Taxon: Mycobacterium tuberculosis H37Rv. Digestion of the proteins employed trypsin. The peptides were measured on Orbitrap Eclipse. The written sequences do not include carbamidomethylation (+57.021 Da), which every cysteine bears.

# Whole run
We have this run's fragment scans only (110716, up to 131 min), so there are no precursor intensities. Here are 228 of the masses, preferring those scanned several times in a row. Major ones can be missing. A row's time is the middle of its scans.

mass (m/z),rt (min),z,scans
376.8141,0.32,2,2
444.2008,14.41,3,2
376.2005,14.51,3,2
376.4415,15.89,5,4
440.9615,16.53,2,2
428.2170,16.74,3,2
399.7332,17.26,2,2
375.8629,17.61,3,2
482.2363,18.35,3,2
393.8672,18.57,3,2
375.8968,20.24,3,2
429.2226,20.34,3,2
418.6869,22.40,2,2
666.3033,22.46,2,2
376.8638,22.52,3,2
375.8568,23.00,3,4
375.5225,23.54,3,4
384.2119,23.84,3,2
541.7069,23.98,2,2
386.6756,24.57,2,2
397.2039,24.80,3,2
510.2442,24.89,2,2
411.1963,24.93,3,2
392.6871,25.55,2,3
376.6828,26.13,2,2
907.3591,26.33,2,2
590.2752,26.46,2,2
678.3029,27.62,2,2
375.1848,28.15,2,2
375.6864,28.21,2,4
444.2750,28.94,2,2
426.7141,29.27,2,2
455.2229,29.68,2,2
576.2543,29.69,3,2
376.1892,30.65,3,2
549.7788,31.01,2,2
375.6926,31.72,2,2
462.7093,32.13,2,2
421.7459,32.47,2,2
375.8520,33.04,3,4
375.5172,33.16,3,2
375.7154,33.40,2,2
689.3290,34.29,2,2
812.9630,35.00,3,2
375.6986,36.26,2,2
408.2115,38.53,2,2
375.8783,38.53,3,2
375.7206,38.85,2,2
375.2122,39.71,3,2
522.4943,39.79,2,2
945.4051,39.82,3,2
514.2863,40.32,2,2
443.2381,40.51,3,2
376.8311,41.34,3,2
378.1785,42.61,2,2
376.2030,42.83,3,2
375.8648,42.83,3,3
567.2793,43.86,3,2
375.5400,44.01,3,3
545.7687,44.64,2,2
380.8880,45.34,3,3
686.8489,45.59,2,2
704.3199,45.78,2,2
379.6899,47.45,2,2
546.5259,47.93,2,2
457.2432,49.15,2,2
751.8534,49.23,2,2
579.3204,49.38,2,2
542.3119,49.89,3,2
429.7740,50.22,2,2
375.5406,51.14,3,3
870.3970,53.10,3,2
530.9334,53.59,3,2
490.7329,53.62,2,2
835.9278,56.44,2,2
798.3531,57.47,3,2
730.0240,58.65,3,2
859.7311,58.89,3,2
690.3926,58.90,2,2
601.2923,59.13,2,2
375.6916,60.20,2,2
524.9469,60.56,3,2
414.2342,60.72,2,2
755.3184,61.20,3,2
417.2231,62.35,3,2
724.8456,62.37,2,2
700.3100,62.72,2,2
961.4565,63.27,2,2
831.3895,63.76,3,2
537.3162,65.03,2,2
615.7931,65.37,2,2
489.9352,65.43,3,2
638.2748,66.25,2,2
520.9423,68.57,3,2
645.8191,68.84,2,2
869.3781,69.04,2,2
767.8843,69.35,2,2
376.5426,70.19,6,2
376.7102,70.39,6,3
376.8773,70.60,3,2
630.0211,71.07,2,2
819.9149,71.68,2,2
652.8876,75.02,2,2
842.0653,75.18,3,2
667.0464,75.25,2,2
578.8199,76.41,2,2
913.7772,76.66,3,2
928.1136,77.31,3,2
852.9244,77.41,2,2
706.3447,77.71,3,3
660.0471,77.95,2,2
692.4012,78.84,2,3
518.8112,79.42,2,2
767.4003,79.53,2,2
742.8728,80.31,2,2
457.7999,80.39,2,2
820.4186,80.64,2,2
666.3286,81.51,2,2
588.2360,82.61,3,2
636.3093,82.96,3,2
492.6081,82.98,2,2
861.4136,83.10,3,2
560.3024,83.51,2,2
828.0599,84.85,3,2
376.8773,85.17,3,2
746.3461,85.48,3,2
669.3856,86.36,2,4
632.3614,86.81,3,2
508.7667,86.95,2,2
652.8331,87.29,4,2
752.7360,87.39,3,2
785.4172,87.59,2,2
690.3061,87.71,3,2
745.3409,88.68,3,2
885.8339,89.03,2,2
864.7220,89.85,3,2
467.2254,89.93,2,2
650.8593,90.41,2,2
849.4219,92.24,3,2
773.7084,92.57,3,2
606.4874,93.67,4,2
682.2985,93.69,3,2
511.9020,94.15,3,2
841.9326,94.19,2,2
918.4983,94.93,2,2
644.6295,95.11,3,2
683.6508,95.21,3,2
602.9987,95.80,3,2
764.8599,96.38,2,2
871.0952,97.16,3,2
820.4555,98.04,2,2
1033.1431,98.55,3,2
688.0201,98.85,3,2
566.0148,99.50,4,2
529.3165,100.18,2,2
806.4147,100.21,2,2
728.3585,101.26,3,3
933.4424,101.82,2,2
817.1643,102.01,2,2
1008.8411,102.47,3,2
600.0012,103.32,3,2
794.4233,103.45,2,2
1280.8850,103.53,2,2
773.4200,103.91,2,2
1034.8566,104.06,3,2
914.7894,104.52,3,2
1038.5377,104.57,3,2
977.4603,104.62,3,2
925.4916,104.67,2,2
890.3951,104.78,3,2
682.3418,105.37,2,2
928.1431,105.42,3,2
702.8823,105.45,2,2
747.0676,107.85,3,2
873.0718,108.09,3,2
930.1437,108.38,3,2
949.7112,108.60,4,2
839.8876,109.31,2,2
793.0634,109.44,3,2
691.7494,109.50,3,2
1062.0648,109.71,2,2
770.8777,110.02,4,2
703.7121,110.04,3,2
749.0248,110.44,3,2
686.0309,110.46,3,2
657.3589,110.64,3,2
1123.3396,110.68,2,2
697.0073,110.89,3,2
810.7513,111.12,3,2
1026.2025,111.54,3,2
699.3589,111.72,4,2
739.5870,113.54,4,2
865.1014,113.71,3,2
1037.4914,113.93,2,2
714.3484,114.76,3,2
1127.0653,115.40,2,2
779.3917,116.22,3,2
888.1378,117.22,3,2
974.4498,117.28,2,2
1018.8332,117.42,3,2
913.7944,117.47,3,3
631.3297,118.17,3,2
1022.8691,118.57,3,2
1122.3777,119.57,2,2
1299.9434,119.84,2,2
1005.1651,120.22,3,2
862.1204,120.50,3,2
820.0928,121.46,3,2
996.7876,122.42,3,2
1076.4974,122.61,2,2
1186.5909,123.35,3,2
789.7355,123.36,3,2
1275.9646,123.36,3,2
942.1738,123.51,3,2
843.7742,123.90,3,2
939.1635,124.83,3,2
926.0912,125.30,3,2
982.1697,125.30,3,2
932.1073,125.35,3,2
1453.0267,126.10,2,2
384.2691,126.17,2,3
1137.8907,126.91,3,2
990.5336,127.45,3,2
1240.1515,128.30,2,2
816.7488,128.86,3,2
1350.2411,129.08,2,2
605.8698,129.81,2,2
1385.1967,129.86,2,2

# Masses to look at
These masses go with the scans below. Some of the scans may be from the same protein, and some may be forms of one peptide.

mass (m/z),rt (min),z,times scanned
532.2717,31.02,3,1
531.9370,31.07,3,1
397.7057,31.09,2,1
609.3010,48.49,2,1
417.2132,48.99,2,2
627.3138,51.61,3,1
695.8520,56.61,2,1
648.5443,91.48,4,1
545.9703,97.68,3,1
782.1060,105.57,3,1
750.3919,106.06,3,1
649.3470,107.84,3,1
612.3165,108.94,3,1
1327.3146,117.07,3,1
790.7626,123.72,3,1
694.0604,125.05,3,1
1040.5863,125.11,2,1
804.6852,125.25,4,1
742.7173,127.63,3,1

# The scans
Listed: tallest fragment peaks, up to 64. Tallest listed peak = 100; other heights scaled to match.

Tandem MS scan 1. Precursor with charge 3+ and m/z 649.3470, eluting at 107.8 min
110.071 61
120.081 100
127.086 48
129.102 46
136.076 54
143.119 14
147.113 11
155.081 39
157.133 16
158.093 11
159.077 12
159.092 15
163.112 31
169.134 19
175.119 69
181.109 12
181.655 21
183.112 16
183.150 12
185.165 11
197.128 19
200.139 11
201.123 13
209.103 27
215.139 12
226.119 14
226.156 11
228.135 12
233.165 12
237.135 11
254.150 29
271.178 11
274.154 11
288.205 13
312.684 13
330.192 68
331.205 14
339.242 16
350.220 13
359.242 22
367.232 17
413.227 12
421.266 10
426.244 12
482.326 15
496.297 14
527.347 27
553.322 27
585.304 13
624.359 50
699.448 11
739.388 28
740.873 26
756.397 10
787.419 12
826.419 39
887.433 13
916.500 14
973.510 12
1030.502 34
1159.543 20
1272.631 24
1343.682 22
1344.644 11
Identified fragments: 110.071 = imm H, 120.081 = imm F, 127.086 = a2, 155.081 = b2, 158.093 = y1-NH3, 169.134 = int PV-CO, 175.119 = y1, 181.109 = int HA-CO, 197.128 = int PV, 209.103 = int HA, 226.156 = a3, 237.135 = int VH, 254.150 = b3, 271.178 = y2-NH3, 288.205 = y2, 312.684 = y6++, 339.242 = a4, 350.220 = int LVH, 359.242 = y3, 367.232 = b4, 496.297 = y4, 553.322 = y5, 624.359 = y6, 739.388 = y7, 740.873 = y14++, 826.419 = y8, 1030.502 = y10, 1159.543 = y11, 1272.631 = y12, 1343.682 = y13
Peptide candidates:
#1 GPVLVHALEGFSDAGHAIR, very high, 99%

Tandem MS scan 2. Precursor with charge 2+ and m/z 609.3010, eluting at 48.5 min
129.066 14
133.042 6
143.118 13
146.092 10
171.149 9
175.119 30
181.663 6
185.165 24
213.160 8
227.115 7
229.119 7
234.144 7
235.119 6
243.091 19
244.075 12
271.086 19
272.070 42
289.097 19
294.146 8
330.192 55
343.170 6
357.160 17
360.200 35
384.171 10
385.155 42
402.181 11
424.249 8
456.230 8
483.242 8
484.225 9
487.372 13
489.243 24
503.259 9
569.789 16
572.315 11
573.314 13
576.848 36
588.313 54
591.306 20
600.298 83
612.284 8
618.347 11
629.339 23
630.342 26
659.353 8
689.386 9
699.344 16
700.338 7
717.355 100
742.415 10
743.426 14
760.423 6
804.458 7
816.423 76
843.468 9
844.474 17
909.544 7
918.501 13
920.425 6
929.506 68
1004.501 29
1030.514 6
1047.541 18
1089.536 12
Identified fragments: 133.042 = imm C(cam), 175.119 = y1, 185.165 = int LV-CO, 213.160 = int LV, 229.119 = int VE, 271.086 = b2-H2O, 272.070 = b2-NH3, 289.097 = b2, 343.170 = y3-NH3, 360.200 = y3, 384.171 = b3-H2O, 385.155 = b3-NH3, 402.181 = b3, 483.242 = b4-H2O, 484.225 = b4-NH3, 489.243 = y4, 588.313 = y5, 600.298 = p-H2O++, 612.284 = b5-H2O, 699.344 = y6-H2O, 717.355 = y6, 816.423 = y7, 929.506 = y8, 1089.536 = y9
Peptide candidates:
#1 QCLVEVEGQR, very high, 99%
Apparently also in the isolation window: HPGGTTTQTDAAAGVLDSK (3+), giving 234.144 = y2, 235.119 = b2, 618.347 = y6, 689.386 = y7, 760.423 = y8, 1047.541 = y11

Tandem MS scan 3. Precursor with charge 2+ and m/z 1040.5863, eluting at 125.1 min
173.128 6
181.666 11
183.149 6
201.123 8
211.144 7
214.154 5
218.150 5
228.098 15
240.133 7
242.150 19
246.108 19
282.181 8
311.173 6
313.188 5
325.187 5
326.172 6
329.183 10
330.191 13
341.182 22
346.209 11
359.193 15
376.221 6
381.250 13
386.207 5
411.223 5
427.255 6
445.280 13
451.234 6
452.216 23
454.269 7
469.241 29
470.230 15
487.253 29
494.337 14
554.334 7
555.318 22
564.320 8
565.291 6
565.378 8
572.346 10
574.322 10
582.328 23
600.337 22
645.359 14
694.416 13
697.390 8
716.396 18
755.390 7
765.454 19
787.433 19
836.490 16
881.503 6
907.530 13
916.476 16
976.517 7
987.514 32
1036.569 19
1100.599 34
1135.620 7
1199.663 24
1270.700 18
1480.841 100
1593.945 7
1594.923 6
Identified fragments: 183.149 = int LP-CO, 201.123 = y2-NH3, 211.144 = int LP, 214.154 = int LQ-CO, 218.150 = y2, 228.098 = b3-H2O, 242.150 = int LQ, 246.108 = b3, 282.181 = int PLA, 329.183 = y3-NH3, 341.182 = b4-H2O, 346.209 = y3, 359.193 = b4, 381.250 = int PLAV, 386.207 = int GSLQ, 445.280 = y4, 469.241 = b5-H2O, 470.230 = b5-NH3, 487.253 = b5, 494.337 = int PLAVL, 572.346 = a6, 574.322 = y5, 582.328 = b6-H2O, 600.337 = b6, 645.359 = y6, 697.390 = b7, 716.396 = y7, 787.433 = y8, 916.476 = y9, 987.514 = y10, 1100.599 = y11, 1199.663 = y12, 1270.700 = y13, 1480.841 = y15
Peptide candidates:
#1 TGSLQLPLAVLAEAAAEVQAK, very high, 99%

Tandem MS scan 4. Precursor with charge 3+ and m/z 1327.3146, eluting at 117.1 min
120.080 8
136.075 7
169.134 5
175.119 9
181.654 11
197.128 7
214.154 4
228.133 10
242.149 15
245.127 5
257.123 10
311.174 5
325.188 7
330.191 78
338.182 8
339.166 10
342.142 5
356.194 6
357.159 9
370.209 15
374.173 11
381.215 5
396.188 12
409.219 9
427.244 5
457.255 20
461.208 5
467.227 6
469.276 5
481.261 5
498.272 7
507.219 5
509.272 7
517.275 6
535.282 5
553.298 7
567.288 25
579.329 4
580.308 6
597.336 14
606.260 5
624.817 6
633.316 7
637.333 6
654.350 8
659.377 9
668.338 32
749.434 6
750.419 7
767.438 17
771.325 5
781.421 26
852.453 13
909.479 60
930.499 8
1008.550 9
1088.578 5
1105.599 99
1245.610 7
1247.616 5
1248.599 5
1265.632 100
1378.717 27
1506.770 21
Identified fragments: 120.080 = imm F, 136.075 = imm Y, 169.134 = int PV-CO, 175.119 = y1, 197.128 = int PV, 214.154 = a3, 228.133 = int QV, 242.149 = b3, 245.127 = int PF, 257.123 = int QQ, 325.188 = int PVGA, 338.182 = y2, 356.194 = int QQV, 357.159 = int CPV, 370.209 = b4, 374.173 = int EPF, 409.219 = y3, 469.276 = int LQQV, 498.272 = b5, 553.298 = y11++, 567.288 = y5, 579.329 = b6-H2O, 580.308 = b6-NH3, 597.336 = b6, 633.316 = y12++, 637.333 = b7-NH3, 654.350 = b7, 668.338 = y6, 749.434 = b8-H2O, 750.419 = b8-NH3, 767.438 = b8, 781.421 = y7, 852.453 = y8, 909.479 = y9, 930.499 = b9, 1008.550 = y10, 1088.578 = y11-NH3, 1105.599 = y11, 1245.610 = b12, 1247.616 = y12-H2O, 1248.599 = y12-NH3, 1265.632 = y12, 1378.717 = y13, 1506.770 = y14
Peptide candidates:
#1 GALQQVGIYADEPFESYFSGNTVQICPVGALTGTAYR, very high, 99%

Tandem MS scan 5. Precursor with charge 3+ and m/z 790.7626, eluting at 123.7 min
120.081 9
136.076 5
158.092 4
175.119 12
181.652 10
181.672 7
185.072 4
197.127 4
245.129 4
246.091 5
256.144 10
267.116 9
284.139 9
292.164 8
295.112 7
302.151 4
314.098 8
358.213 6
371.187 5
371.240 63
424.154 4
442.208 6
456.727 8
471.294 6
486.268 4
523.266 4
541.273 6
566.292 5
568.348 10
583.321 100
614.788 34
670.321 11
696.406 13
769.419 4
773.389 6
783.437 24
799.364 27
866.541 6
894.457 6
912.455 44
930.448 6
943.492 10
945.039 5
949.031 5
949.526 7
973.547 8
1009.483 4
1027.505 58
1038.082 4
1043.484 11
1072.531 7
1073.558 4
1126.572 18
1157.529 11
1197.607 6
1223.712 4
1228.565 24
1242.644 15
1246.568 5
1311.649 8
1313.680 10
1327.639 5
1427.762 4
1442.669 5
Identified fragments: 120.081 = imm F, 158.092 = y1-NH3, 175.119 = y1, 943.492 = y7, 949.031 = y16++, 949.526 = y16++ isotope, 1072.531 = y8, 1242.644 = y10, 1313.680 = y11, 1427.762 = b14
Peptide candidates:
#1 DSIGTPFLLLAGLEPDLKWER, high, 90%
Apparently also in the isolation window: WVASVEELM(+15.99)NAVDESIPDPVR (3+), giving 371.240 = y3, 486.268 = y4, 583.321 = y5, 696.406 = y6, 783.437 = y7, 1027.505 = y9, 1126.572 = y10, 1197.607 = y11, 1246.568 = b11, 1311.649 = y12

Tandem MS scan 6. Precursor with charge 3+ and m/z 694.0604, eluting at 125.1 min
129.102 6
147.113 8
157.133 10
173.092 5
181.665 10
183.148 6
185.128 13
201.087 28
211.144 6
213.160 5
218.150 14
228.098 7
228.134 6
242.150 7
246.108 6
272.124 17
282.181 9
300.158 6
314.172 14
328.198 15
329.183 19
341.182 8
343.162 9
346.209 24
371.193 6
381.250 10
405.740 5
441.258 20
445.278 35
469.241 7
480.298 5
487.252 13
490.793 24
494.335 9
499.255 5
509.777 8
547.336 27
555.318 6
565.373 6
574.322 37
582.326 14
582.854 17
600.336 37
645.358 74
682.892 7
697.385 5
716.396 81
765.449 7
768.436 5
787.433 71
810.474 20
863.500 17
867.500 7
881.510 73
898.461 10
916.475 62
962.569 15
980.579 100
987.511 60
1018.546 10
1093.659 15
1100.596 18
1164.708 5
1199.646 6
The same neutral mass as scan 3, at another charge and at about the same time. Recurring here: scan 3's y4, y5, y6, y7, y8, y9, y10 and y11.
Identified fragments: 129.102 = y1-H2O, 147.113 = y1, 157.133 = int LA-CO, 173.092 = int AE-CO, 183.148 = int LP-CO, 185.128 = int LA, 201.087 = int AE, 211.144 = int LP, 213.160 = int VL, 218.150 = y2, 228.098 = b3-H2O, 228.134 = int VQ, 242.150 = int LQ, 246.108 = b3, 272.124 = int AEA, 282.181 = int PLA, 300.158 = int AEV, 314.172 = int LAE, 328.198 = y3-H2O, 329.183 = y3-NH3, 341.182 = b4-H2O, 343.162 = int AEAA, 346.209 = y3, 371.193 = int AAEV, 381.250 = int PLAV, 445.278 = y4, 469.241 = b5-H2O, 487.252 = b5, 494.335 = int PLAVL, 565.373 = int PLAVLA, 574.322 = y5, 582.326 = b6-H2O, 600.336 = b6, 645.358 = y6, 697.385 = b7, 716.396 = y7, 787.433 = y8, 810.474 = b8, 863.500 = b9-H2O, 881.510 = b9, 898.461 = y9-H2O, 916.475 = y9, 962.569 = b10-H2O, 980.579 = b10, 987.511 = y10, 1093.659 = b11, 1100.596 = y11, 1164.708 = b12
Peptide candidates:
#1 TGSLQLPLAVLAEAAAEVQAK, very high, 99%

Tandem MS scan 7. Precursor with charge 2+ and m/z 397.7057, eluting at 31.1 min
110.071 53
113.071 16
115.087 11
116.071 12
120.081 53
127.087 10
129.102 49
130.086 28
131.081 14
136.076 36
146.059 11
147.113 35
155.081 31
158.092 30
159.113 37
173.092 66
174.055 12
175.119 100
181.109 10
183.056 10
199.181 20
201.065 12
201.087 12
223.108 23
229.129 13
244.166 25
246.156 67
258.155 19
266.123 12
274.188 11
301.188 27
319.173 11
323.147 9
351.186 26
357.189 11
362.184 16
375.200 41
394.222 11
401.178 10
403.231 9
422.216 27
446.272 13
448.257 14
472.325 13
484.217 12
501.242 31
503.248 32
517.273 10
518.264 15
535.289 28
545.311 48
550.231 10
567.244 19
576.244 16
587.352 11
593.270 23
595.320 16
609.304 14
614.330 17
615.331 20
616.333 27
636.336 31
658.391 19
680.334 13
Identified fragments: 120.081 = imm F, 129.102 = y1-H2O, 130.086 = y1-NH3, 131.081 = a2, 147.113 = y1, 244.166 = y2, 301.188 = y3, 448.257 = y4, 517.273 = y5-H2O, 518.264 = y5-NH3, 535.289 = y5, 636.336 = y6
Peptide candidates:
#1 GTTSFGPK, very high, 99%

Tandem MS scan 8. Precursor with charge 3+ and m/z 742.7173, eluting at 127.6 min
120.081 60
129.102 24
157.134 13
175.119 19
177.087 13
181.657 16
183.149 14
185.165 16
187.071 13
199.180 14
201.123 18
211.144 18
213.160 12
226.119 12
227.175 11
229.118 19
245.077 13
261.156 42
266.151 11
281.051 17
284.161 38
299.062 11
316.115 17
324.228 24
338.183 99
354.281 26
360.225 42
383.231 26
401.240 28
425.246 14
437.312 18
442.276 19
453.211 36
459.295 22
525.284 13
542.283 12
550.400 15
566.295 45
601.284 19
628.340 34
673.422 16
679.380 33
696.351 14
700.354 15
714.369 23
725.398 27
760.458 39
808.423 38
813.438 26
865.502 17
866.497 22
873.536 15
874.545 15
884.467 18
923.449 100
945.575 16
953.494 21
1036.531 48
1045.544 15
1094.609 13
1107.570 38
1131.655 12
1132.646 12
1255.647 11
Identified fragments: 120.081 = imm F, 175.119 = y1, 185.165 = int LV-CO, 199.180 = int LL-CO, 201.123 = int LD-CO, 213.160 = int LV, 227.175 = int LL, 229.118 = int LD, 245.077 = int DE, 338.183 = y2, 453.211 = y3, 566.295 = y4, 601.284 = b6, 679.380 = y5, 696.351 = b7-H2O, 714.369 = b7, 808.423 = y6, 813.438 = b8, 884.467 = b9, 923.449 = y7, 953.494 = b10-H2O, 1036.531 = y8, 1107.570 = y9
Peptide candidates:
#1 AALDTELVASFAIDELLDYR at M+1, very high, 99%

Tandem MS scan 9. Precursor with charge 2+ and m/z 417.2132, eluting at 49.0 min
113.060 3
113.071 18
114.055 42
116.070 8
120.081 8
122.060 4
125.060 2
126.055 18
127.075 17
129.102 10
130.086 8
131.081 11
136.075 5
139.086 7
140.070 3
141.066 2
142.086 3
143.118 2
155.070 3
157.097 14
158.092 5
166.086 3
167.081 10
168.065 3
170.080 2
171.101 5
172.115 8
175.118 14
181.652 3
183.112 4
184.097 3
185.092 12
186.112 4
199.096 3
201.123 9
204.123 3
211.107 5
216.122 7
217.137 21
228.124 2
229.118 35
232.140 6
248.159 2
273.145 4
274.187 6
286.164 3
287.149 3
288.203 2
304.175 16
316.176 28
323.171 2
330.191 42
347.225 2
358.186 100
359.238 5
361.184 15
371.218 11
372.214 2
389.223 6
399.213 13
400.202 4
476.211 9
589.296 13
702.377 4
Identified fragments: 158.092 = y1-NH3, 175.118 = y1, 217.137 = a2, 232.140 = y2, 361.184 = y3, 476.211 = y4, 589.296 = y5, 702.377 = y6
Peptide candidates:
#1 MLLDEGR, high, 90%

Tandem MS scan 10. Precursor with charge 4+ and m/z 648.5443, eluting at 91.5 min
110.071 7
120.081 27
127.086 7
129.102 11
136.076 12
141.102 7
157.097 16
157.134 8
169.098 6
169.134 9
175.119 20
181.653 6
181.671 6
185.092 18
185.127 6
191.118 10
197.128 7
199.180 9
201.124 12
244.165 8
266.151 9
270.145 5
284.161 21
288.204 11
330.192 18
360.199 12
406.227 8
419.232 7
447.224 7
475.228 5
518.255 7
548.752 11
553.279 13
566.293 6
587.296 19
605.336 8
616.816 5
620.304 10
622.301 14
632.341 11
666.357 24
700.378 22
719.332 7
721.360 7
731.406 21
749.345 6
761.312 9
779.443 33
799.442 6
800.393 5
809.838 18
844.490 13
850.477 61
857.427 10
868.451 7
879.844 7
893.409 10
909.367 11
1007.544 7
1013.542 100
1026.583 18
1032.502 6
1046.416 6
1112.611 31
Identified fragments: 110.071 = imm H, 120.081 = imm F, 175.119 = y1, 587.296 = b5, 700.378 = b6, 749.345 = y7, 761.312 = y13++, 799.442 = b7, 809.838 = y14++, 868.451 = b8-H2O, 909.367 = y8, 1046.416 = y9
Peptide candidates:
#1 ARPFDLVSSPSVCEHCASGCAQR, high, 90%
Apparently also in the isolation window: SPVYALINTYR (2+), giving 185.092 = b2, 284.161 = b3, 447.224 = b4, 666.357 = y5, 779.443 = y6, 850.477 = y7, 1013.542 = y8, 1112.611 = y9

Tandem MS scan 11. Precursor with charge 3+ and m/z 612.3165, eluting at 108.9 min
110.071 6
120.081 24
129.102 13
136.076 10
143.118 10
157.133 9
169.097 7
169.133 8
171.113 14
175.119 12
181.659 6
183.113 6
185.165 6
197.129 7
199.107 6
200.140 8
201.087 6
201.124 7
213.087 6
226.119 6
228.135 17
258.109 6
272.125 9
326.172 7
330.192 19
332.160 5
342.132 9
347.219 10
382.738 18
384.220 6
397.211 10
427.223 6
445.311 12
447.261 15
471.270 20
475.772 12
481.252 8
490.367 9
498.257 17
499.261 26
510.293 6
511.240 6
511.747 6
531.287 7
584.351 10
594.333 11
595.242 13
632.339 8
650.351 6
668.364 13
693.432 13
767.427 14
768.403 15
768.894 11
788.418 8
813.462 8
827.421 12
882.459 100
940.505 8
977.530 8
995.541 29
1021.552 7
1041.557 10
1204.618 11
Identified fragments: 110.071 = imm H, 136.076 = imm Y, 143.118 = a2, 171.113 = b2, 175.119 = y1, 200.140 = a3, 228.135 = b3, 827.421 = y6, 940.505 = y7, 1041.557 = y8, 1204.618 = y9
Peptide candidates:
#1 VAGAPAYYTICELLHR at M+1, high, 90%

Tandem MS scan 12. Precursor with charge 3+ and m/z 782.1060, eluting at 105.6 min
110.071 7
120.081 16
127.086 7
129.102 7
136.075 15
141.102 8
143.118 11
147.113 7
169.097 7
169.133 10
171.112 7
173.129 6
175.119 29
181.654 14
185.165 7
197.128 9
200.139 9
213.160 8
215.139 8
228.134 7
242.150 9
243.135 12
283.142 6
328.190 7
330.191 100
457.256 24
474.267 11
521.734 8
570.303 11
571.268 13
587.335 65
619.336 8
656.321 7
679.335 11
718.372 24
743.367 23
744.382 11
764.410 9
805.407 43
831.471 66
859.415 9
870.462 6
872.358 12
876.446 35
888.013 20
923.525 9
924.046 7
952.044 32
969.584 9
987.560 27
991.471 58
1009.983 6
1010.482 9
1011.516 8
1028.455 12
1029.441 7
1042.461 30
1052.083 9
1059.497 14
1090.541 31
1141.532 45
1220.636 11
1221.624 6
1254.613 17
Identified fragments: 175.119 = y1, 242.150 = b3, 474.267 = y4, 619.336 = y12++, 831.471 = y16++, 870.462 = y8, 888.013 = y17++, 923.525 = y18++, 952.044 = y19++, 987.560 = y20++, 1052.083 = y21++, 1220.636 = y12-NH3
Peptide candidates:
#1 GALEAGALPTLLPGGRPLADEVAR, high, 90%
Apparently also in the isolation window: GISNFHSPSDVIVDASMPAMIR (3+), giving 171.112 = b2, 587.335 = y5, 718.372 = y6, 805.407 = y7, 876.446 = y8, 991.471 = y9, 1042.461 = b10, 1090.541 = y10, 1141.532 = b11, 1254.613 = b12

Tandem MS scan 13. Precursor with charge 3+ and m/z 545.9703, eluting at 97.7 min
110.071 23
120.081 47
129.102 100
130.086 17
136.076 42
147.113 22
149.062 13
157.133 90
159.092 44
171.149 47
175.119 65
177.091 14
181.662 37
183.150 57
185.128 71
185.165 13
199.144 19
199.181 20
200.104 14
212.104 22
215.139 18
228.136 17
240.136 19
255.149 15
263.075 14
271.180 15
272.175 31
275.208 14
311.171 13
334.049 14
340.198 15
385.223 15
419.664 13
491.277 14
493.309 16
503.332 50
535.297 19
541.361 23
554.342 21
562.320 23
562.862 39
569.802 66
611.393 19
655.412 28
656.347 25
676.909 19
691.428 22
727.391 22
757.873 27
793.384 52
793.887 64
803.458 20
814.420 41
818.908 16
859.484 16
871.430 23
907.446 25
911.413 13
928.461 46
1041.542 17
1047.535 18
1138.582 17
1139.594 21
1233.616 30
Identified fragments: 110.071 = imm H, 159.092 = imm W, 171.149 = a2, 175.119 = y1, 199.144 = b2, 385.223 = b3, 569.802 = y11++, 656.347 = y6, 727.391 = y7, 814.420 = y8, 928.461 = y9, 1041.542 = y10
Peptide candidates:
#1 VVWLPLNSAGSTVHR, very high, 99%

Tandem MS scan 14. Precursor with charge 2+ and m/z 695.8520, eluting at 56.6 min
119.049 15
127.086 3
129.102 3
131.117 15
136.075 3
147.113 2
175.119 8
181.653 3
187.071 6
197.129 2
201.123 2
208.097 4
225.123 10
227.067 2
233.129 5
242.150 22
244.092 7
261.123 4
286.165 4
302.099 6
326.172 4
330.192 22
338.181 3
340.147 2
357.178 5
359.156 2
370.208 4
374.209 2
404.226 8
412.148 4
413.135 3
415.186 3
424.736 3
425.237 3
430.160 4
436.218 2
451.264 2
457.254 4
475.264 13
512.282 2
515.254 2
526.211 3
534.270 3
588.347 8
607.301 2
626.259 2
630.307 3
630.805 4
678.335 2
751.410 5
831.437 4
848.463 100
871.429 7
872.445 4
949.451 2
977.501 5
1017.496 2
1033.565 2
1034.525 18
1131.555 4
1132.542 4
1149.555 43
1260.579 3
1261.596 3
Identified fragments: 136.075 = imm Y, 175.119 = y1, 187.071 = int GE, 225.123 = b2-NH3, 233.129 = int PY-CO, 242.150 = b2, 244.092 = int QD, 261.123 = int PY, 286.165 = y6-NH3++, 302.099 = int DGE, 340.147 = b3-NH3, 357.178 = b3, 374.209 = int PYL, 404.226 = y4, 424.736 = y8++, 425.237 = y8++ isotope, 430.160 = int QDGE, 457.254 = y5-H2O, 475.264 = y5, 526.211 = b5-NH3, 588.347 = y6, 630.307 = y12-H2O++, 630.805 = y12-H2O++ isotope, 751.410 = y7, 831.437 = y8-NH3, 848.463 = y8, 977.501 = y9, 1017.496 = y10-NH3, 1034.525 = y10, 1149.555 = y11, 1260.579 = y12-NH3
Peptide candidates:
#1 LQDGEPYLAGTAR, very high, 99%

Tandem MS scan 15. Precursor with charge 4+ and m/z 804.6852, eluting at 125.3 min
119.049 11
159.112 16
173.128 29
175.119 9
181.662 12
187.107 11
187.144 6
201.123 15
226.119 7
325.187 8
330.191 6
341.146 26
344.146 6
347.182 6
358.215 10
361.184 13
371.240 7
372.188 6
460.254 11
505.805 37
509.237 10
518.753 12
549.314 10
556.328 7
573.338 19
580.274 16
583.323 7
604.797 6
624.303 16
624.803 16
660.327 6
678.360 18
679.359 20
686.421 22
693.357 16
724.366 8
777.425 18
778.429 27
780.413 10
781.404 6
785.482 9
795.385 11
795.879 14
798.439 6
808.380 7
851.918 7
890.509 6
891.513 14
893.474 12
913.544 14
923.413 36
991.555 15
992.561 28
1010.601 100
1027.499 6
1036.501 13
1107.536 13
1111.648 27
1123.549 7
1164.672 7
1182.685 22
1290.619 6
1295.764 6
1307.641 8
Identified fragments: 173.128 = a2, 175.119 = y1, 201.123 = b2, 226.119 = int PGA, 325.187 = int PGAV, 341.146 = int PGGE, 344.146 = int LDD, 361.184 = y3, 460.254 = y4, 505.805 = y10++, 509.237 = int PGGEPA, 556.328 = y11++, 573.338 = y5, 583.323 = y12-NH3++, 686.421 = y6, 785.482 = y7, 893.474 = b10, 913.544 = y9, 1010.601 = y10, 1111.648 = y11, 1164.672 = y12-H2O, 1182.685 = y12, 1295.764 = y13, 1307.641 = b14
Peptide candidates:
#1 TVPGGEPAALDDLATGAVGDLLATPGAVIIVGER, high, 90%
Apparently also in the isolation window: SVGQPFLYPDNSLTLVENFLR (3+), giving 187.107 = b2, 372.188 = b4, 549.314 = y4, 678.360 = y5, 777.425 = y6, 890.509 = y7, 991.555 = y8

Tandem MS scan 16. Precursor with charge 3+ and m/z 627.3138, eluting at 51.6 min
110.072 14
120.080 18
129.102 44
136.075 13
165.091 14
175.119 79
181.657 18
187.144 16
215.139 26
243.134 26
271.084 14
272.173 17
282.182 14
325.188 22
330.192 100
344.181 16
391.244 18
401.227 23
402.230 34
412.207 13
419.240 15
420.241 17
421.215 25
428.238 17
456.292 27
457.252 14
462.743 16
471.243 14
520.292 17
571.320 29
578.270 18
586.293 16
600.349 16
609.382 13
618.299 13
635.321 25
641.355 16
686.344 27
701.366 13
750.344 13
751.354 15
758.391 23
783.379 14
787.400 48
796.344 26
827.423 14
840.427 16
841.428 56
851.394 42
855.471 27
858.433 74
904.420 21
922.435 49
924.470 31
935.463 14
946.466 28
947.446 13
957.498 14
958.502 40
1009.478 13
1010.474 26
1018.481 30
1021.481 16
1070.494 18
Identified fragments: 175.119 = y1, 282.182 = int PLA, 421.215 = b8-H2O++, 456.292 = y4-CH4SO, 471.243 = b9-NH3++, 520.292 = y4, 571.320 = y5-CH4SO, 618.299 = y5-NH3, 635.321 = y5, 686.344 = y6-CH4SO, 750.344 = y6, 758.391 = b7, 787.400 = y7-CH4SO, 841.428 = b8-H2O, 851.394 = y7, 858.433 = y8-CH4SO, 904.420 = y8-H2O, 922.435 = y8, 957.498 = y9-CH4SO, 958.502 = b9
Peptide candidates:
#1 KPLASCTTVATDDM(+15.99)VVR, very high, 99%

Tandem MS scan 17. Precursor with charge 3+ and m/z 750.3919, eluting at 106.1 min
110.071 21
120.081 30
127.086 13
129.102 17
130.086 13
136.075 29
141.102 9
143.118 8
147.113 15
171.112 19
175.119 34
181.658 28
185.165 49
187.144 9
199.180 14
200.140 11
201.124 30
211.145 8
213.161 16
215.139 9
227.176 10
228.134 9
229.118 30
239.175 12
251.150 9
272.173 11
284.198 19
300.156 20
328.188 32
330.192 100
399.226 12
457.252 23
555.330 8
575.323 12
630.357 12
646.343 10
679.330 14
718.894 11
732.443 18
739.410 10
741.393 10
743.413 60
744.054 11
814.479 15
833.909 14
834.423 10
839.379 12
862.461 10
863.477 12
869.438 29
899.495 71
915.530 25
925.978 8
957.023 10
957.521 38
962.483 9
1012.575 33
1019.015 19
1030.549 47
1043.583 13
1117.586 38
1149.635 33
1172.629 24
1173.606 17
Identified fragments: 110.071 = imm H, 175.119 = y1, 185.165 = a2, 213.161 = b2, 300.156 = int LDA, 328.188 = b3, 399.226 = b4, 575.323 = y11++, 646.343 = y6, 718.894 = y14++, 743.413 = y7, 833.909 = y16++, 869.438 = y17++, 899.495 = y9, 925.978 = y18++, 1012.575 = y10, 1019.015 = y20++, 1149.635 = y11
Peptide candidates:
#1 VLDALADDMGVHLGVPTVEAAR, very high, 99%

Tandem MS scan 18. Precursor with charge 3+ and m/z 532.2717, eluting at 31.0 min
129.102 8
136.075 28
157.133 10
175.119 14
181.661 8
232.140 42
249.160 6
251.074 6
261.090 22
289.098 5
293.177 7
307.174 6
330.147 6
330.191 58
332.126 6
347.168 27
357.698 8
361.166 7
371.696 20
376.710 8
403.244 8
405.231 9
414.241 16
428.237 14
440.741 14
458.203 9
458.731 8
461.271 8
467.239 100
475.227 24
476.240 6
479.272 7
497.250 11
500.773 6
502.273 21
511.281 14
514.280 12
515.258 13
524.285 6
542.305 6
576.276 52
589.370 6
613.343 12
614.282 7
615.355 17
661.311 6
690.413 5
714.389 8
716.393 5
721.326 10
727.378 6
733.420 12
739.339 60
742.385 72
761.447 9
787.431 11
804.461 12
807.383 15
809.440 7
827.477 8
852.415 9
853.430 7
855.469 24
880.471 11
Identified fragments: -
Peptide candidates: none found

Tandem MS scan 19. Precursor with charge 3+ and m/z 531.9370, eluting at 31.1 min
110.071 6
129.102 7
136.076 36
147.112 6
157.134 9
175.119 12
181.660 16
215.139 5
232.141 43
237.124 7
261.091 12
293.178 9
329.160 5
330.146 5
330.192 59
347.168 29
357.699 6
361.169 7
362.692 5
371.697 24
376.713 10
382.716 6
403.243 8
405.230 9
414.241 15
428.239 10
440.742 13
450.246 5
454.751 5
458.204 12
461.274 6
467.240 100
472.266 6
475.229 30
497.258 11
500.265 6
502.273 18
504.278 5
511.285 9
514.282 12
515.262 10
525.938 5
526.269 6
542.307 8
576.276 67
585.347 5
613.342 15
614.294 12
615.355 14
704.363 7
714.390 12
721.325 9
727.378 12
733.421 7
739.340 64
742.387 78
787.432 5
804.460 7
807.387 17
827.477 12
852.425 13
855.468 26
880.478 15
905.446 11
Identified fragments: -
Peptide candidates: no peptide assigned

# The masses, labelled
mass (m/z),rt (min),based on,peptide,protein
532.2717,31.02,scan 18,no label,-
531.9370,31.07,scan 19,no label,-
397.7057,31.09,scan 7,GTTSFGPK,DUF190 domain-containing protein (P95087)
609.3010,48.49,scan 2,QCLVEVEGQR,nuoG
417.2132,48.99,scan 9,MLLDEGR,nuoG
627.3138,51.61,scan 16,KPLASCTTVATDDM(+15.99)VVR,nuoG
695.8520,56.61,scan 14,LQDGEPYLAGTAR,nuoG
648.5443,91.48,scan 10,ARPFDLVSSPSVCEHCASGCAQR,nuoG
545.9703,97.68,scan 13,VVWLPLNSAGSTVHR,nuoG
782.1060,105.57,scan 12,GALEAGALPTLLPGGRPLADEVAR,nuoG
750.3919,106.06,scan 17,VLDALADDMGVHLGVPTVEAAR,nuoG
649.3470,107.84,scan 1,GPVLVHALEGFSDAGHAIR,Conserved alanine and leucine rich protein (I6YA29)
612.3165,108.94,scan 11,VAGAPAYYTICELLHR at M+1,DUF190 domain-containing protein (P95087)
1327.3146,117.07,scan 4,GALQQVGIYADEPFESYFSGNTVQICPVGALTGTAYR,nuoG
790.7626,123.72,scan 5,DSIGTPFLLLAGLEPDLKWER,Conserved alanine and leucine rich protein (I6YA29)
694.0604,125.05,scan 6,TGSLQLPLAVLAEAAAEVQAK,Conserved alanine and leucine rich protein (I6YA29)
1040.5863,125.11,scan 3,TGSLQLPLAVLAEAAAEVQAK,Conserved alanine and leucine rich protein (I6YA29)
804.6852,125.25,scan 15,TVPGGEPAALDDLATGAVGDLLATPGAVIIVGER,nuoG
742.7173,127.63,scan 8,AALDTELVASFAIDELLDYR at M+1,Conserved alanine and leucine rich protein (I6YA29)

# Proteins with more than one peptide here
- Scans 1, 3, 5, 6 and 8: 4 peptides of Conserved alanine and leucine rich protein (Rv2714, I6YA29). These scans cover residues 37-55, 63-82, 110-130 and 236-256 of its 324 residues.
- Scans 2, 4, 9, 10, 12, 13, 14, 15, 16 and 17: 10 peptides of NADH-quinone oxidoreductase subunit G (nuoG, P9WIV9). These scans cover residues 62-88, 189-225, 228-250, 445-478, 511-534, 653-674, 713-732 and 776-790 of its 806 residues.
- Scans 7 and 11: 2 peptides of DUF190 domain-containing protein (Rv3071, P95087). These scans cover residues 47-54 and 138-153 of its 369 residues.